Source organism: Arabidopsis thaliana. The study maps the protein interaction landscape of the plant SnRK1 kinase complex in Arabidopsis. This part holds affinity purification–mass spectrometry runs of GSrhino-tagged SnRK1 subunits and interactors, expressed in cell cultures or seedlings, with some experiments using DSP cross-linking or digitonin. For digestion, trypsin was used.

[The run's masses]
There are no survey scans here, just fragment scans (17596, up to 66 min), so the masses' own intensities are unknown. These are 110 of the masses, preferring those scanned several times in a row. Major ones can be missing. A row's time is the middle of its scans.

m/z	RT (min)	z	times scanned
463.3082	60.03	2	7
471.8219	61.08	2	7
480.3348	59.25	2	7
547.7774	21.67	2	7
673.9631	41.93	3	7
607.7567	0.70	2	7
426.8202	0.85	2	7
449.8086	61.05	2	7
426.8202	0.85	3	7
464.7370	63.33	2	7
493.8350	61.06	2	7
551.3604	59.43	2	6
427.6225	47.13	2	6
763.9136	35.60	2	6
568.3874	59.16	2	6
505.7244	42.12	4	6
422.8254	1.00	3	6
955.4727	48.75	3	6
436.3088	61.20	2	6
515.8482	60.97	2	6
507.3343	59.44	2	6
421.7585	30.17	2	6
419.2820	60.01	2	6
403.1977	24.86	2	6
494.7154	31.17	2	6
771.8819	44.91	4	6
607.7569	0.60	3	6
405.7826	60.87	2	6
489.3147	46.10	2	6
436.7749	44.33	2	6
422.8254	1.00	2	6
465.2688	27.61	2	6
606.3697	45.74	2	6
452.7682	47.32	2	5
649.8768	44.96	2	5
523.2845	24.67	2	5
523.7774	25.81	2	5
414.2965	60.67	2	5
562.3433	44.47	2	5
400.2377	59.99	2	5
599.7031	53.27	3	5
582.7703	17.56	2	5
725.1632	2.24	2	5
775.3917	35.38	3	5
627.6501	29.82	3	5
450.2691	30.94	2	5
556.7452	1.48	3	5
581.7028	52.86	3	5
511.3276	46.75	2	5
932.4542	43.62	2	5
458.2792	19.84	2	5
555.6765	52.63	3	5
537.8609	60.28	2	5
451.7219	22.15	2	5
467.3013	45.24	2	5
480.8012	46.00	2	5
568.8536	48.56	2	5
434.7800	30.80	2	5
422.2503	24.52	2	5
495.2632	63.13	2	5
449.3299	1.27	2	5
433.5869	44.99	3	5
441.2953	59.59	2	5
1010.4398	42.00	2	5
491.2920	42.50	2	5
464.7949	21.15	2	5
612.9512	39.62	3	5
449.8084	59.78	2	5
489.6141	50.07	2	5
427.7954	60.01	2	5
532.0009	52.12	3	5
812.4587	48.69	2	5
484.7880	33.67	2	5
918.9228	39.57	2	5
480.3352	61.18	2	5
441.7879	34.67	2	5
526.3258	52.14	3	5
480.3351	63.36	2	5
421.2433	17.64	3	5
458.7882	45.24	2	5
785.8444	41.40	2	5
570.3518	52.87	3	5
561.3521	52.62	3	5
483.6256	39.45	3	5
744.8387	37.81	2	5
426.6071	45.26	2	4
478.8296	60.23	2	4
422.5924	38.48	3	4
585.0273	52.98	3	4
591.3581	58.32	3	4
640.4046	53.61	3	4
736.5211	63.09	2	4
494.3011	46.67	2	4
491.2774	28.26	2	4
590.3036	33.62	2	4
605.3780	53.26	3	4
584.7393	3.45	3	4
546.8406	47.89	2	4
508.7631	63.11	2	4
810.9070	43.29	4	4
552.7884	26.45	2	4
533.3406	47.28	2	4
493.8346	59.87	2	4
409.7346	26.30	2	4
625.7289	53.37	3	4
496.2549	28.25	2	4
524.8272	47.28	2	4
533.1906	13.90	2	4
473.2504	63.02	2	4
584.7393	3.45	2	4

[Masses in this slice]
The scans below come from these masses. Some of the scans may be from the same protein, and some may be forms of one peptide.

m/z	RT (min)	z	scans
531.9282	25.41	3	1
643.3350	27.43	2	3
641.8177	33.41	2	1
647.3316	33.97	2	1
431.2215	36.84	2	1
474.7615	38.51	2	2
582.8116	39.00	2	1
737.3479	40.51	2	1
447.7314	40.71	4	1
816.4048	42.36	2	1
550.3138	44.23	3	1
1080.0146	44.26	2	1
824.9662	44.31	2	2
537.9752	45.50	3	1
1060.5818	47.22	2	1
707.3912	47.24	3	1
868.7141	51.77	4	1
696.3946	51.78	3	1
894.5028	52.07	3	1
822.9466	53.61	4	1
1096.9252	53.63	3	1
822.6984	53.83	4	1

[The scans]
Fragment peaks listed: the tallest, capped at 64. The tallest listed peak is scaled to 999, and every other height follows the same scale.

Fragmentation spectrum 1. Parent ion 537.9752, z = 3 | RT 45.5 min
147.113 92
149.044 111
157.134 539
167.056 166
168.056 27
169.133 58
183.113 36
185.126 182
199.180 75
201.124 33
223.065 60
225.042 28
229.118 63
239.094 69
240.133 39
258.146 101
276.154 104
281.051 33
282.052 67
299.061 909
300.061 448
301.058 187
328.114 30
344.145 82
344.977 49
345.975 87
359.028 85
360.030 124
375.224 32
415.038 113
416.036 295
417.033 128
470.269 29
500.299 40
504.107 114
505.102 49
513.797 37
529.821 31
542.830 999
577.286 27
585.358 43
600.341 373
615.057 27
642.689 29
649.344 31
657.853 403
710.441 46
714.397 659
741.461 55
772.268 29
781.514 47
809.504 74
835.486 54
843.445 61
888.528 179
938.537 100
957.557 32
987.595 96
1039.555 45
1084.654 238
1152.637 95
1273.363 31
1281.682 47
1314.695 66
Likeliest peptide: ALLDDPVFRPLVEK (confidence 0.99)
From: L-ascorbate peroxidase 1, cytosolic (APX1, Q05431)
Ions assigned: 147.113: y1, 157.134: a2, 185.126: b2, 201.124: int LD-CO, 229.118: int LD, 258.146: y2-H2O, 276.154: y2, 328.114: int DDP, 344.145: int LDD, 375.224: y3, 500.299: int PVFR, 542.830: y9^2, 585.358: y5, 600.341: y10^2, 649.344: y11-NH3^2, 657.853: y11^2, 714.397: y12^2, 741.461: y6, 888.528: y7, 987.595: y8, 1084.654: y9, 1314.695: y11

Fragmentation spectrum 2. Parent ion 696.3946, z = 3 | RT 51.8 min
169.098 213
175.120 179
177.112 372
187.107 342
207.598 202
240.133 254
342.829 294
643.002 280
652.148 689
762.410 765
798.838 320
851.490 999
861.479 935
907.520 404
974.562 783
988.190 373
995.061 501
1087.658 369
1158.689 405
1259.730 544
Likeliest peptide: VSAQSELLTALLVTEAGTKR (confidence 0.90)
From: Inositol-phosphate phosphatase (VTC4, Q9M8S8)
Ions assigned: 169.098: b2-H2O, 175.120: y1, 187.107: b2, 240.133: b3-H2O, 762.410: y7, 851.490: y16^2, 861.479: y8, 974.562: y9, 1158.689: y11, 1259.730: y12

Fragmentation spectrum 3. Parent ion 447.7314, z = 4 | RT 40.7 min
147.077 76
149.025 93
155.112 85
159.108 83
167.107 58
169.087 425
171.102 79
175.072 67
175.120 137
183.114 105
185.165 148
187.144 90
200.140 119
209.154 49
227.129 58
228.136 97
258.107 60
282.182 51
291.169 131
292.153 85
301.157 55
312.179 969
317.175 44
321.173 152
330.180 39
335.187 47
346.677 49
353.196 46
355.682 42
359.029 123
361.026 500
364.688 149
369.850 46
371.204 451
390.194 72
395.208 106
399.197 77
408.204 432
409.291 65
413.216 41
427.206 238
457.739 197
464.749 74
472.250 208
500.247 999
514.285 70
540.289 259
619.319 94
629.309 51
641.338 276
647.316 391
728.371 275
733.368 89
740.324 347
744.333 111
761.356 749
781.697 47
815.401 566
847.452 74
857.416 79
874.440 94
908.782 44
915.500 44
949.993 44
Likeliest peptide: RVDEFNLVSSTIDHR (confidence 0.99)
From: Isoform 1 of SNF1-related protein kinase catalytic subunit alpha KIN10 (KIN10, Q38997-1)
Ions assigned: 147.077: int SS-CO, 175.072: int SS, 175.120: y1, 200.140: int NL-CO, 228.136: int NL, 312.179: y2, 321.173: y5^2, 353.196: b3-H2O, 355.682: y6-H2O^2, 364.688: y6^2, 371.204: b3, 399.197: y7-H2O^2, 408.204: y7^2, 427.206: y3, 457.739: y8^2, 472.250: a4, 500.247: b4, 514.285: y9^2, 540.289: y4, 619.319: a5, 629.309: b5-H2O, 641.338: y5, 647.316: b5, 728.371: y6, 733.368: a6, 744.333: b6-NH3, 761.356: b6, 815.401: y7, 857.416: b7-NH3, 874.440: b7

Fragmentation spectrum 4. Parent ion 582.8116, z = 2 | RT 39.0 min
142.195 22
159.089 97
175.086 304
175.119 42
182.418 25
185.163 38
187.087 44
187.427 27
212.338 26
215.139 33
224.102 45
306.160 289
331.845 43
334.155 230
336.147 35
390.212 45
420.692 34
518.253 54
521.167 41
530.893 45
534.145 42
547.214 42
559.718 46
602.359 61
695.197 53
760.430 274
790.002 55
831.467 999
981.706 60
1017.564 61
Likeliest peptide: FWAGTVISQR (confidence 0.99)
From: Protein OSB2, chloroplastic (OSB2, Q8GXH3) (or a close relative)
Ions assigned: 159.089: imm(W), 175.119: y1, 306.160: a2, 334.155: b2, 390.212: y3, 602.359: y5, 760.430: y7, 831.467: y8

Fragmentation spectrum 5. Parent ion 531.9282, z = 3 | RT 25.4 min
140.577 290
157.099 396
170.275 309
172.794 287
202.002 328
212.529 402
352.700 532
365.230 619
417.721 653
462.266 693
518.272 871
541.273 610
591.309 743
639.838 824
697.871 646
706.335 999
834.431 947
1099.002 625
Likeliest peptide: NSDGSVSIKDETSVR (confidence 0.90)
From: Protein-L-isoaspartate O-methyltransferase 1 (PIMT1, Q42539)
Ions assigned: 417.721: y7^2, 462.266: y4, 591.309: y5, 706.335: y6, 834.431: y7

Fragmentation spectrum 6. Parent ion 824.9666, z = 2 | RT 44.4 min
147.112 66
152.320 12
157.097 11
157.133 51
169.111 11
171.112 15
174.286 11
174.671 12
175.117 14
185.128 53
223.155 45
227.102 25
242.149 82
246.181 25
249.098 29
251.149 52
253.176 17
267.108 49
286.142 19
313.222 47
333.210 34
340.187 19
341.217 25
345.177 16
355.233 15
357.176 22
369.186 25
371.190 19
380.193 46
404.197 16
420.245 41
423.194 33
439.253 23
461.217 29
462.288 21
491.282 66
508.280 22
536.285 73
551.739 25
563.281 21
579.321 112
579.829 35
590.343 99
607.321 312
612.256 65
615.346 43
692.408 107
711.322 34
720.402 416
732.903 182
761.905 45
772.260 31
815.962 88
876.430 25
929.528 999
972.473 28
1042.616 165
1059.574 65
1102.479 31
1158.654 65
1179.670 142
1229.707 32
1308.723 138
Likeliest peptide: AIGVEHIPELVASSVK (confidence 0.99)
From: Protein-L-isoaspartate O-methyltransferase 1 (PIMT1, Q42539)
Ions assigned: 147.112: y1, 157.097: int GV, 157.133: a2, 171.112: int IG, 185.128: b2, 223.155: int HI-CO, 227.102: int PE, 242.149: b3, 246.181: y2, 249.098: int EH-H2O, 251.149: int HI, 267.108: int EH, 313.222: a4, 333.210: y3, 340.187: int IPE, 341.217: b4, 345.177: int VASS, 380.193: int EHI, 420.245: y4, 423.194: int GVEH, 439.253: int PELV, 491.282: y5, 579.321: a6, 579.829: b11^2, 590.343: y6, 607.321: b6, 615.346: b12^2, 692.408: a7, 720.402: b7, 732.903: y14^2, 815.962: prec-H2O^2, 929.528: y9, 1042.616: y10, 1059.574: b10, 1158.654: b11, 1179.670: y11, 1308.723: y12

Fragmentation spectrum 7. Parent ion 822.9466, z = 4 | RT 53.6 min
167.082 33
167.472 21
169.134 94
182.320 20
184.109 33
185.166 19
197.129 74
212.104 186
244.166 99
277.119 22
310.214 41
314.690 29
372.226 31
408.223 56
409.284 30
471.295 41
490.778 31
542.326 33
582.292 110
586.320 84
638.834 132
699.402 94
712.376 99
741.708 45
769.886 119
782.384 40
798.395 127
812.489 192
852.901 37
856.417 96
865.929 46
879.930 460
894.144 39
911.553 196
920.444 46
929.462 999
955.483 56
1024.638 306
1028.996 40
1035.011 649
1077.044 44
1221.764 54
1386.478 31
Likeliest peptide: LRENDLDVHALFN(+0.98)GYVPNPVLVIIDVQPK (confidence 0.98)
From: 26S proteasome non-ATPase regulatory subunit 7 homolog A (RPN8A, O24412) (or a close relative)
Ions assigned: 169.134: int VP-CO, 184.109: int PN-CO, 197.129: int VP, 212.104: int PN, 244.166: y2, 310.214: int PVL, 372.226: y3, 408.223: int VPNP, 409.284: int PVLV, 471.295: y4, 582.292: b10^2, 586.320: y5, 638.834: b11^2, 699.402: y6, 712.376: b12^2, 769.886: b13^2, 798.395: b14^2, 812.489: y7, 856.417: b7, 879.930: b15^2, 911.553: y8, 920.444: b16-H2O^2, 929.462: b16^2, 955.483: b8, 1024.638: y9, 1035.011: b18^2

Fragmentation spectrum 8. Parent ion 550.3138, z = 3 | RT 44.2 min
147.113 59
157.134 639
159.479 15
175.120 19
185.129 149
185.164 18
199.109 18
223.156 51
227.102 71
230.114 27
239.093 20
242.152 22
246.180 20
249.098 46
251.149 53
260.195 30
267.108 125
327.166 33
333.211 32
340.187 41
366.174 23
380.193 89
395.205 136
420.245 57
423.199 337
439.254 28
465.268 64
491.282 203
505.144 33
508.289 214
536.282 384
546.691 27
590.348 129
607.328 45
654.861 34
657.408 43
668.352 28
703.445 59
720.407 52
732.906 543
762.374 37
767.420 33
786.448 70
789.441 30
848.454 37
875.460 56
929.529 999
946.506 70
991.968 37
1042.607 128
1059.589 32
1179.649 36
Same neutral mass as scan 6, in a different charge state and at about the same time. The peaks in common include that scan's y2, y3, y4, y5, y6, y9, y10 and y14^2.
Likeliest peptide: AIGVEHIPELVASSVK (confidence 0.99)
From: Protein-L-isoaspartate O-methyltransferase 1 (PIMT1, Q42539)
Ions assigned: 147.113: y1, 157.134: a2, 185.129: b2, 199.109: int PE-CO, 223.156: int HI-CO, 227.102: int PE, 242.152: b3, 246.180: y2, 249.098: int EH-H2O, 251.149: int HI, 267.108: int EH, 333.211: y3, 340.187: int IPE, 380.193: int EHI, 420.245: y4, 423.199: int GVEH, 439.254: int PELV, 465.268: y9^2, 491.282: y5, 590.348: y6, 607.328: b6, 654.861: y12^2, 703.445: y7, 720.407: b7, 732.906: y14^2, 789.441: y15^2, 929.529: y9, 946.506: b9, 1042.607: y10, 1059.589: b10

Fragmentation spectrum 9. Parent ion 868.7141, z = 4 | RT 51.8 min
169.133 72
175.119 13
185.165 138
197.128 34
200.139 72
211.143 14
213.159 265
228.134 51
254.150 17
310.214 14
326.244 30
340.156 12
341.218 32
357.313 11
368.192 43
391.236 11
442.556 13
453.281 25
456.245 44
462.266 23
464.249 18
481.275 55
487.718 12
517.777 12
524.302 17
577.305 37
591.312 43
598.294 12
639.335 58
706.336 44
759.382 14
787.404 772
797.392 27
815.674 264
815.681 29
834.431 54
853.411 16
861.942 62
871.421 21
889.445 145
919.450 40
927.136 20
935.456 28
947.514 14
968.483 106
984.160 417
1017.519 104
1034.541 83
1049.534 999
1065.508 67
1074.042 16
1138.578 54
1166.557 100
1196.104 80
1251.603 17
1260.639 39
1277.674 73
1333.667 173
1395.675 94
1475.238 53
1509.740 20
Relative to scan 5, this peptide measures about 1878.06 Da heavier. Shared peaks include that scan's y4, y5, y6 and y7.
Likeliest peptide: LVIPVGNIFQDLQVVDKNSDGSVSIKDETSVR (confidence 0.99)
From: Protein-L-isoaspartate O-methyltransferase 1 (PIMT1, Q42539)
Ions assigned: 169.133: int PV-CO, 175.119: y1, 185.165: a2, 197.128: int PV, 200.139: int NI-CO, 211.143: int IP, 213.159: b2, 228.134: int NI, 254.150: int PVG, 310.214: int VIP, 326.244: b3, 341.218: int LQV, 368.192: int PVGN, 456.245: int DLQV, 462.266: y4, 481.275: int PVGNI, 517.777: y9^2, 591.312: y5, 639.335: y12^2, 706.336: y6, 787.404: y29^4, 797.392: y15^2, 815.674: y30^4, 834.431: y7, 889.445: y24^3, 927.136: y25^3, 947.514: y8, 968.483: y18^2, 984.160: y27^3, 1017.519: y9-NH3, 1034.541: y9, 1049.534: y29^3, 1138.578: y21^2, 1196.104: y22^2, 1251.603: y23-NH3^2, 1260.639: y12-NH3, 1277.674: y12, 1333.667: y24^2

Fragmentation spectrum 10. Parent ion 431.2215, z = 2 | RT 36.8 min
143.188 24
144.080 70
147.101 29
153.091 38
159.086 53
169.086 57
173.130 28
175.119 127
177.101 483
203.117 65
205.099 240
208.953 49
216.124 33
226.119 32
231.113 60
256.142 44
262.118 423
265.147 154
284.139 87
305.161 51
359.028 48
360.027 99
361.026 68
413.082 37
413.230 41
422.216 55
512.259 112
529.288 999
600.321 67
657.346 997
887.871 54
Likeliest peptide: GFGAPWAR (confidence 0.98)
From: Zinc finger CCCH domain-containing protein 17 (At2g02160, Q9ZUM0)
Ions assigned: 175.119: y1, 177.101: a2, 205.099: b2, 226.119: int GAP, 256.142: int PW-CO, 262.118: b3, 265.147: y4^2, 284.139: int PW, 422.216: prec-H2O^2, 512.259: y4-NH3, 529.288: y4, 600.321: y5, 657.346: y6

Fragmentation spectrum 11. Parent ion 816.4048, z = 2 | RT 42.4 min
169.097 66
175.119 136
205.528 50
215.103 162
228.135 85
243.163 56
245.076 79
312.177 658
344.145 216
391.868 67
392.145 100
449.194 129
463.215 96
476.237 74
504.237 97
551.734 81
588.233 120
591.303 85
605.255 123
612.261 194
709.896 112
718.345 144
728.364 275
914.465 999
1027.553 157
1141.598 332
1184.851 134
Against scan 3, this peptide measures about 156.10 Da lighter. Shared peaks include scan 3's y1, y2 and y6. Shifted by that mass: that scan's b3 to 215.103 (b2 here), b4 to 344.145 (b3 here), b6 to 605.255 (b5 here), b7 to 718.345 (b6 here).
Likeliest peptide: VDEFNLVSSTIDHR (confidence 0.99)
From: Isoform 1 of SNF1-related protein kinase catalytic subunit alpha KIN10 (KIN10, Q38997-1)
Ions assigned: 175.119: y1, 215.103: b2, 228.135: int NL, 245.076: int DE, 312.177: y2, 344.145: b3, 392.145: int DEF, 588.233: b5-NH3, 605.255: b5, 718.345: b6, 728.364: y6, 914.465: y8, 1027.553: y9, 1141.598: y10

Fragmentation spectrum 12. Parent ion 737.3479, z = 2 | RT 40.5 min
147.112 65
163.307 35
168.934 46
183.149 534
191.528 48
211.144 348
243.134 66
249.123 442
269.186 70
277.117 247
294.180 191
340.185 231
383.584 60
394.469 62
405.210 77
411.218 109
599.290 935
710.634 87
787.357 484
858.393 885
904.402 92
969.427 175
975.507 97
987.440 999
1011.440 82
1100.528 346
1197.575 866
Likeliest peptide: FEPLEAGSGYEFK (confidence 0.99)
From: Elongation factor G, chloroplastic (CPEFG, Q9SI75)
Ions assigned: 147.112: y1, 183.149: int PL-CO, 211.144: int PL, 243.134: int LE, 249.123: a2, 277.117: b2, 294.180: y2, 340.185: int EPL, 405.210: y3-H2O, 599.290: y11^2, 787.357: y7, 858.393: y8, 969.427: y9-H2O, 987.440: y9, 1100.528: y10, 1197.575: y11

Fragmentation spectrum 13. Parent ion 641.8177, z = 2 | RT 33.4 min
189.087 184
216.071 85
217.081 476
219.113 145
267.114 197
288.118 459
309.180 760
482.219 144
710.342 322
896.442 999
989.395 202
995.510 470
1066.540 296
Likeliest peptide: SEAVSVESVYGR (confidence 0.90)
From: Uncharacterized protein (MGO3.1, Q9LVH1)
Ions assigned: 189.087: a2, 217.081: b2, 288.118: b3, 710.342: y6, 896.442: y8, 995.510: y9, 1066.540: y10

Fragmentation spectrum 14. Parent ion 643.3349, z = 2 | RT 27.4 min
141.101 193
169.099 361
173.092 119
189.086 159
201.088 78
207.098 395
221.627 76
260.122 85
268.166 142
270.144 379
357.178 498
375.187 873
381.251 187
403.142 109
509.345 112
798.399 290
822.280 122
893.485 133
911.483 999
Likeliest peptide: AEDSKPVAIPATS (confidence 0.90)
From: 26S proteasome non-ATPase regulatory subunit 7 homolog A (RPN8A, O24412)
Ions assigned: 173.092: a2, 189.086: y2-H2O, 201.088: b2, 207.098: y2, 260.122: y3-H2O, 268.166: int PVA, 270.144: int PAT, 357.178: y4-H2O, 375.187: y4, 381.251: int PVAI, 403.142: b4, 798.399: b8, 911.483: b9

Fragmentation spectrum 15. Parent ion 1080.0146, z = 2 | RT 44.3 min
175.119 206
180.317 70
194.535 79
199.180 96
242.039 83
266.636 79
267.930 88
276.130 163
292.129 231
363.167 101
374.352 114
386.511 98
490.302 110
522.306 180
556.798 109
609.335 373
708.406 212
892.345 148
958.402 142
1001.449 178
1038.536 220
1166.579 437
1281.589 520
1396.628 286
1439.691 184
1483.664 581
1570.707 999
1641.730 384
Likeliest peptide: LLSGFASSDN(+0.98)GASQDVSAYLR (confidence 0.99)
From: Uncharacterized protein (MGO3.1, Q9LVH1)
Ions assigned: 175.119: y1, 199.180: a2, 292.129: int SGF, 363.167: int SGFA, 522.306: y4, 609.335: y5, 708.406: y6, 958.402: y19-NH3^2, 1038.536: y9, 1166.579: y11, 1281.589: y12, 1396.628: y13, 1483.664: y14, 1570.707: y15, 1641.730: y16

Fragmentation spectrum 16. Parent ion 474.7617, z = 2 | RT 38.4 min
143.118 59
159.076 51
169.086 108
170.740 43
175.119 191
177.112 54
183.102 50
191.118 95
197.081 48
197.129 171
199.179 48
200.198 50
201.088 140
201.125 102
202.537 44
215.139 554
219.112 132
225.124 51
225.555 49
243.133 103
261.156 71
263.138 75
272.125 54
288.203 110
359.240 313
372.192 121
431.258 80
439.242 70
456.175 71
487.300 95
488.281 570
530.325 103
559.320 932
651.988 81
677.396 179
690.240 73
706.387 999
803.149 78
Likeliest peptide: ELFAEALR (confidence 0.99)
From: Inositol-phosphate phosphatase (VTC4, Q9M8S8)
Ions assigned: 175.119: y1, 191.118: int FA-CO, 201.088: int AE, 215.139: a2, 219.112: int FA, 225.124: b2-H2O, 243.133: b2, 272.125: int AEA, 288.203: y2, 359.240: y3, 372.192: b3-H2O, 488.281: y4, 559.320: y5, 706.387: y6

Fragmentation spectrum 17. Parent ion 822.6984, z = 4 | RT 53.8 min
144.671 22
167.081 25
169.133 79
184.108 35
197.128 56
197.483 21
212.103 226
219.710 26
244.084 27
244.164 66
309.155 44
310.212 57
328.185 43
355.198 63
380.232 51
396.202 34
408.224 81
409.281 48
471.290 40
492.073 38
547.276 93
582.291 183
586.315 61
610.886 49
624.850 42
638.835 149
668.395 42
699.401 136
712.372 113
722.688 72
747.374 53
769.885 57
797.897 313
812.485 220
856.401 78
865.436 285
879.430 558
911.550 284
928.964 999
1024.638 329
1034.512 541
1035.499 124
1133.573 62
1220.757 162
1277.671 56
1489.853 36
Compared with scan 7, this peptide measures about 0.99 Da lighter. Shared peaks include that scan's b12^2, y2, y4, y5, y6, y7, y8 and y9. Shifted by that mass, divided by the ion's charge: that scan's b14^2 to 797.897, b15^2 to 879.430, b16^2 to 928.964, b18^2 to 1034.512.
Likeliest peptide: LRENDLDVHALFNGYVPNPVLVIIDVQPK (confidence 0.99)
From: 26S proteasome non-ATPase regulatory subunit 7 homolog A (RPN8A, O24412) (or a close relative)
Ions assigned: 169.133: int VP-CO, 184.108: int PN-CO, 197.128: int VP, 212.103: int PN, 244.164: y2, 309.155: int PNP, 310.212: int PVL, 328.185: int LDV, 355.198: y3-NH3, 408.224: int VPNP, 409.281: int PVLV, 471.290: y4, 582.291: b10^2, 586.315: y5, 610.886: y11^2, 638.835: b11^2, 699.401: y6, 712.372: b12^2, 797.897: b14^2, 812.485: y7, 856.401: b7, 879.430: b15^2, 911.550: y8, 928.964: b16^2, 1024.638: y9, 1034.512: b18^2, 1220.757: y11

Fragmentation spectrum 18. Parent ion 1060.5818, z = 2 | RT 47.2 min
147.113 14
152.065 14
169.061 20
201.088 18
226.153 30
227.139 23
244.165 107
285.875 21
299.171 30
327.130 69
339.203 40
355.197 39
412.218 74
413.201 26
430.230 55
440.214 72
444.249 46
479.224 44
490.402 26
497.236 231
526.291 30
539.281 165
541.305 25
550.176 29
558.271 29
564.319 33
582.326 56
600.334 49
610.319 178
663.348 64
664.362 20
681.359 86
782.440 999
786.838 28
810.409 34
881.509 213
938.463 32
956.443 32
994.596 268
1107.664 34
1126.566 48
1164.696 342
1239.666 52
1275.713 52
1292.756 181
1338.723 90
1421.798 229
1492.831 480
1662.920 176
Likeliest peptide: EGTGLGIAEQGILVPLQAEPK (confidence 0.99)
From: G-patch domain-containing protein (Q9FNN4)
Ions assigned: 147.113: y1, 169.061: b2-H2O, 201.088: int AE, 226.153: y2-H2O, 227.139: y2-NH3, 244.165: y2, 299.171: int QGI, 327.130: b4-H2O, 339.203: int PLQ, 355.197: y3-H2O, 440.214: b5-H2O, 444.249: y4, 497.236: b6-H2O, 539.281: int PLQAE, 610.319: b7-H2O, 681.359: b8-H2O, 782.440: y7, 810.409: b9-H2O, 881.509: y8, 938.463: b10-H2O, 994.596: y9, 1107.664: y10, 1126.566: b12, 1164.696: y11, 1239.666: b13, 1275.713: y12-NH3, 1292.756: y12, 1338.723: b14, 1421.798: y13, 1492.831: y14, 1662.920: y16

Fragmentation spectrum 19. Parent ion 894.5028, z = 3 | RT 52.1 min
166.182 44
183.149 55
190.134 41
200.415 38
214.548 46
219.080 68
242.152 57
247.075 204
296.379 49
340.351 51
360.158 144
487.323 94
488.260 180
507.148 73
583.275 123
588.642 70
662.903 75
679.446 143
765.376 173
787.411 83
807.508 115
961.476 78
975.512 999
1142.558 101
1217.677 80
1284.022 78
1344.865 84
Likeliest peptide: DMIVTNLGAKPLVLQIPIGAEDVFK (confidence 0.60)
From: Elongation factor G, chloroplastic (CPEFG, Q9SI75), if the peptide is right
Ions assigned: 219.080: a2, 247.075: b2, 360.158: b3, 488.260: y9^2, 583.275: int PIGAED, 765.376: y7, 975.512: y9

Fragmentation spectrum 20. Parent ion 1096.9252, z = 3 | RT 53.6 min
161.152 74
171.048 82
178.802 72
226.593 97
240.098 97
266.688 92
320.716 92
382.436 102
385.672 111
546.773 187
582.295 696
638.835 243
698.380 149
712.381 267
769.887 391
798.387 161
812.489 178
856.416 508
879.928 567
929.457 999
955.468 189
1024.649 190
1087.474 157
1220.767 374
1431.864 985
The same neutral mass as scan 7, at another charge and at about the same time. The peaks in common include that scan's b11^2, b12^2, b13^2, b14^2, b15^2, b16^2, y7 and y9.
Likeliest peptide: LRENDLDVHALFN(+0.98)GYVPNPVLVIIDVQPK (confidence 0.90)
From: 26S proteasome non-ATPase regulatory subunit 7 homolog A (RPN8A, O24412) (or a close relative)
Ions assigned: 546.773: b9^2, 582.295: b10^2, 638.835: b11^2, 712.381: b12^2, 769.887: b13^2, 798.387: b14^2, 812.489: y7, 856.416: b7, 879.928: b15^2, 929.457: b16^2, 955.468: b8, 1024.649: y9, 1220.767: y11, 1431.864: y13

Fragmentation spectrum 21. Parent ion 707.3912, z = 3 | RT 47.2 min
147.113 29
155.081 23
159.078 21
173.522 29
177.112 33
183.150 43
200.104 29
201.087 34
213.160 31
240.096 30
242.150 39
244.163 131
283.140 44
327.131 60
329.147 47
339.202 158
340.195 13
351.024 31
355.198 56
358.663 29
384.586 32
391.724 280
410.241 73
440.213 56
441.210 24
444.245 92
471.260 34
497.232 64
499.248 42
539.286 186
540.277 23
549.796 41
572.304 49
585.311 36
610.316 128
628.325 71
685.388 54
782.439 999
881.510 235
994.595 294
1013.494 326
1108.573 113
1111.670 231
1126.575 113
Same neutral mass as scan 18, at another charge and at about the same time. Shared peaks include that scan's b12, y1, y2, y4, y7, y8 and y9.
Likeliest peptide: EGTGLGIAEQGILVPLQAEPK (confidence 0.99)
From: G-patch domain-containing protein (Q9FNN4)
Ions assigned: 147.113: y1, 159.078: a2, 200.104: int QA, 201.087: int AE, 213.160: int LV, 242.150: int LQ, 244.163: y2, 327.131: b4-H2O, 329.147: int AEQ, 339.202: int PLQ, 355.198: y3-H2O, 391.724: y7^2, 410.241: int PLQA, 440.213: b5-H2O, 444.245: y4, 497.232: b6-H2O, 539.286: int PLQAE, 572.304: y5, 610.316: b7-H2O, 628.325: b7, 685.388: y6, 782.439: y7, 881.510: y8, 994.595: y9, 1013.494: b11, 1108.573: b12-H2O, 1126.575: b12

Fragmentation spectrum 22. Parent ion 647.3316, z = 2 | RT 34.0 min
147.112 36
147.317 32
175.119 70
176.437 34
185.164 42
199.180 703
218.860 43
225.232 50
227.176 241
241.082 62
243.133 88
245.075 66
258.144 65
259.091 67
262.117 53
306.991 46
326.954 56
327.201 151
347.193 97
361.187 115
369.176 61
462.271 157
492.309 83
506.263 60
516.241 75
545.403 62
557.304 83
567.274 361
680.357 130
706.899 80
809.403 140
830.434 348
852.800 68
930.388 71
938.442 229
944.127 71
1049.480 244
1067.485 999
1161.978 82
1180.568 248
Likeliest peptide: IIEEEIGYAEK (confidence 0.99)
From: AT5g05990/K18J17_19 (At5g05990, Q9FI87)
Ions assigned: 147.112: y1, 199.180: a2, 227.176: b2, 241.082: int EE-H2O, 243.133: int IE, 258.144: y2-H2O, 259.091: int EE, 347.193: y3, 567.274: y5, 680.357: y6, 809.403: y7, 938.442: y8, 1049.480: y9-H2O, 1067.485: y9, 1180.568: y10

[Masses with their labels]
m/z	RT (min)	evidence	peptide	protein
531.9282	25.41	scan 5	NSDGSVSIKDETSVR	PIMT1
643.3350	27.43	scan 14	AEDSKPVAIPATS	RPN8A
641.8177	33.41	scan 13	SEAVSVESVYGR	MGO3.1
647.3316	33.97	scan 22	IIEEEIGYAEK	AT5g05990/K18J17_19 (Q9FI87)
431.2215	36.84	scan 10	GFGAPWAR	At2g02160
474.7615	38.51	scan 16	ELFAEALR	VTC4
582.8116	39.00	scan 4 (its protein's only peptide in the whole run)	FWAGTVISQR	OSB2 (or a close relative) (rests on one peptide)
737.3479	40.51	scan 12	FEPLEAGSGYEFK	CPEFG
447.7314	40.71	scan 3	RVDEFNLVSSTIDHR	KIN10
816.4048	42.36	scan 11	VDEFNLVSSTIDHR	KIN10
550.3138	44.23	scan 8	AIGVEHIPELVASSVK	PIMT1
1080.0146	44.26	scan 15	LLSGFASSDN(+0.98)GASQDVSAYLR	MGO3.1
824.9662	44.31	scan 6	AIGVEHIPELVASSVK	PIMT1
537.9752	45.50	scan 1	ALLDDPVFRPLVEK	APX1
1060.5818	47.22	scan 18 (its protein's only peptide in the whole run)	EGTGLGIAEQGILVPLQAEPK	G-patch domain-containing protein (Q9FNN4) (rests on one peptide)
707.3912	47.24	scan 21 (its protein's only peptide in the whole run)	EGTGLGIAEQGILVPLQAEPK	G-patch domain-containing protein (Q9FNN4) (rests on one peptide)
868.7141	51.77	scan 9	LVIPVGNIFQDLQVVDKNSDGSVSIKDETSVR	PIMT1
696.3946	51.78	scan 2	VSAQSELLTALLVTEAGTKR	VTC4
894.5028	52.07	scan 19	DMIVTNLGAKPLVLQIPIGAEDVFK (uncertain)	CPEFG, if the peptide is right
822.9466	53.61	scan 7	LRENDLDVHALFN(+0.98)GYVPNPVLVIIDVQPK	RPN8A (or a close relative)
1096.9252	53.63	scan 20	LRENDLDVHALFN(+0.98)GYVPNPVLVIIDVQPK	RPN8A (or a close relative)
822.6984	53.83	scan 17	LRENDLDVHALFNGYVPNPVLVIIDVQPK	RPN8A (or a close relative)

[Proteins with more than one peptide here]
- Scans 2 and 16: 2 peptides of Inositol-phosphate phosphatase (VTC4, Q9M8S8). These scans cover residues 149-168 and 260-267 of its 271 residues.
- Scans 3 and 11: 2 peptides of Isoform 1 of SNF1-related protein kinase catalytic subunit alpha KIN10 (KIN10, Q38997-1). These scans cover residues 4-18 of its 535 residues.
- Scans 5, 6, 8 and 9: 3 peptides of Protein-L-isoaspartate O-methyltransferase 1 (PIMT1, Q42539). These scans cover residues 111-126 and 185-216 of its 230 residues.
- Scans 7, 14, 17 and 20: 2 peptides of 26S proteasome non-ATPase regulatory subunit 7 homolog A (RPN8A, O24412). These scans cover residues 108-136 and 296-308 of its 308 residues. 1 of the peptides could also come from a close relative.
- Scans 13 and 15: 2 peptides of Uncharacterized protein (MGO3.1, Q9LVH1). These scans cover residues 22-42 and 102-113 of its 292 residues.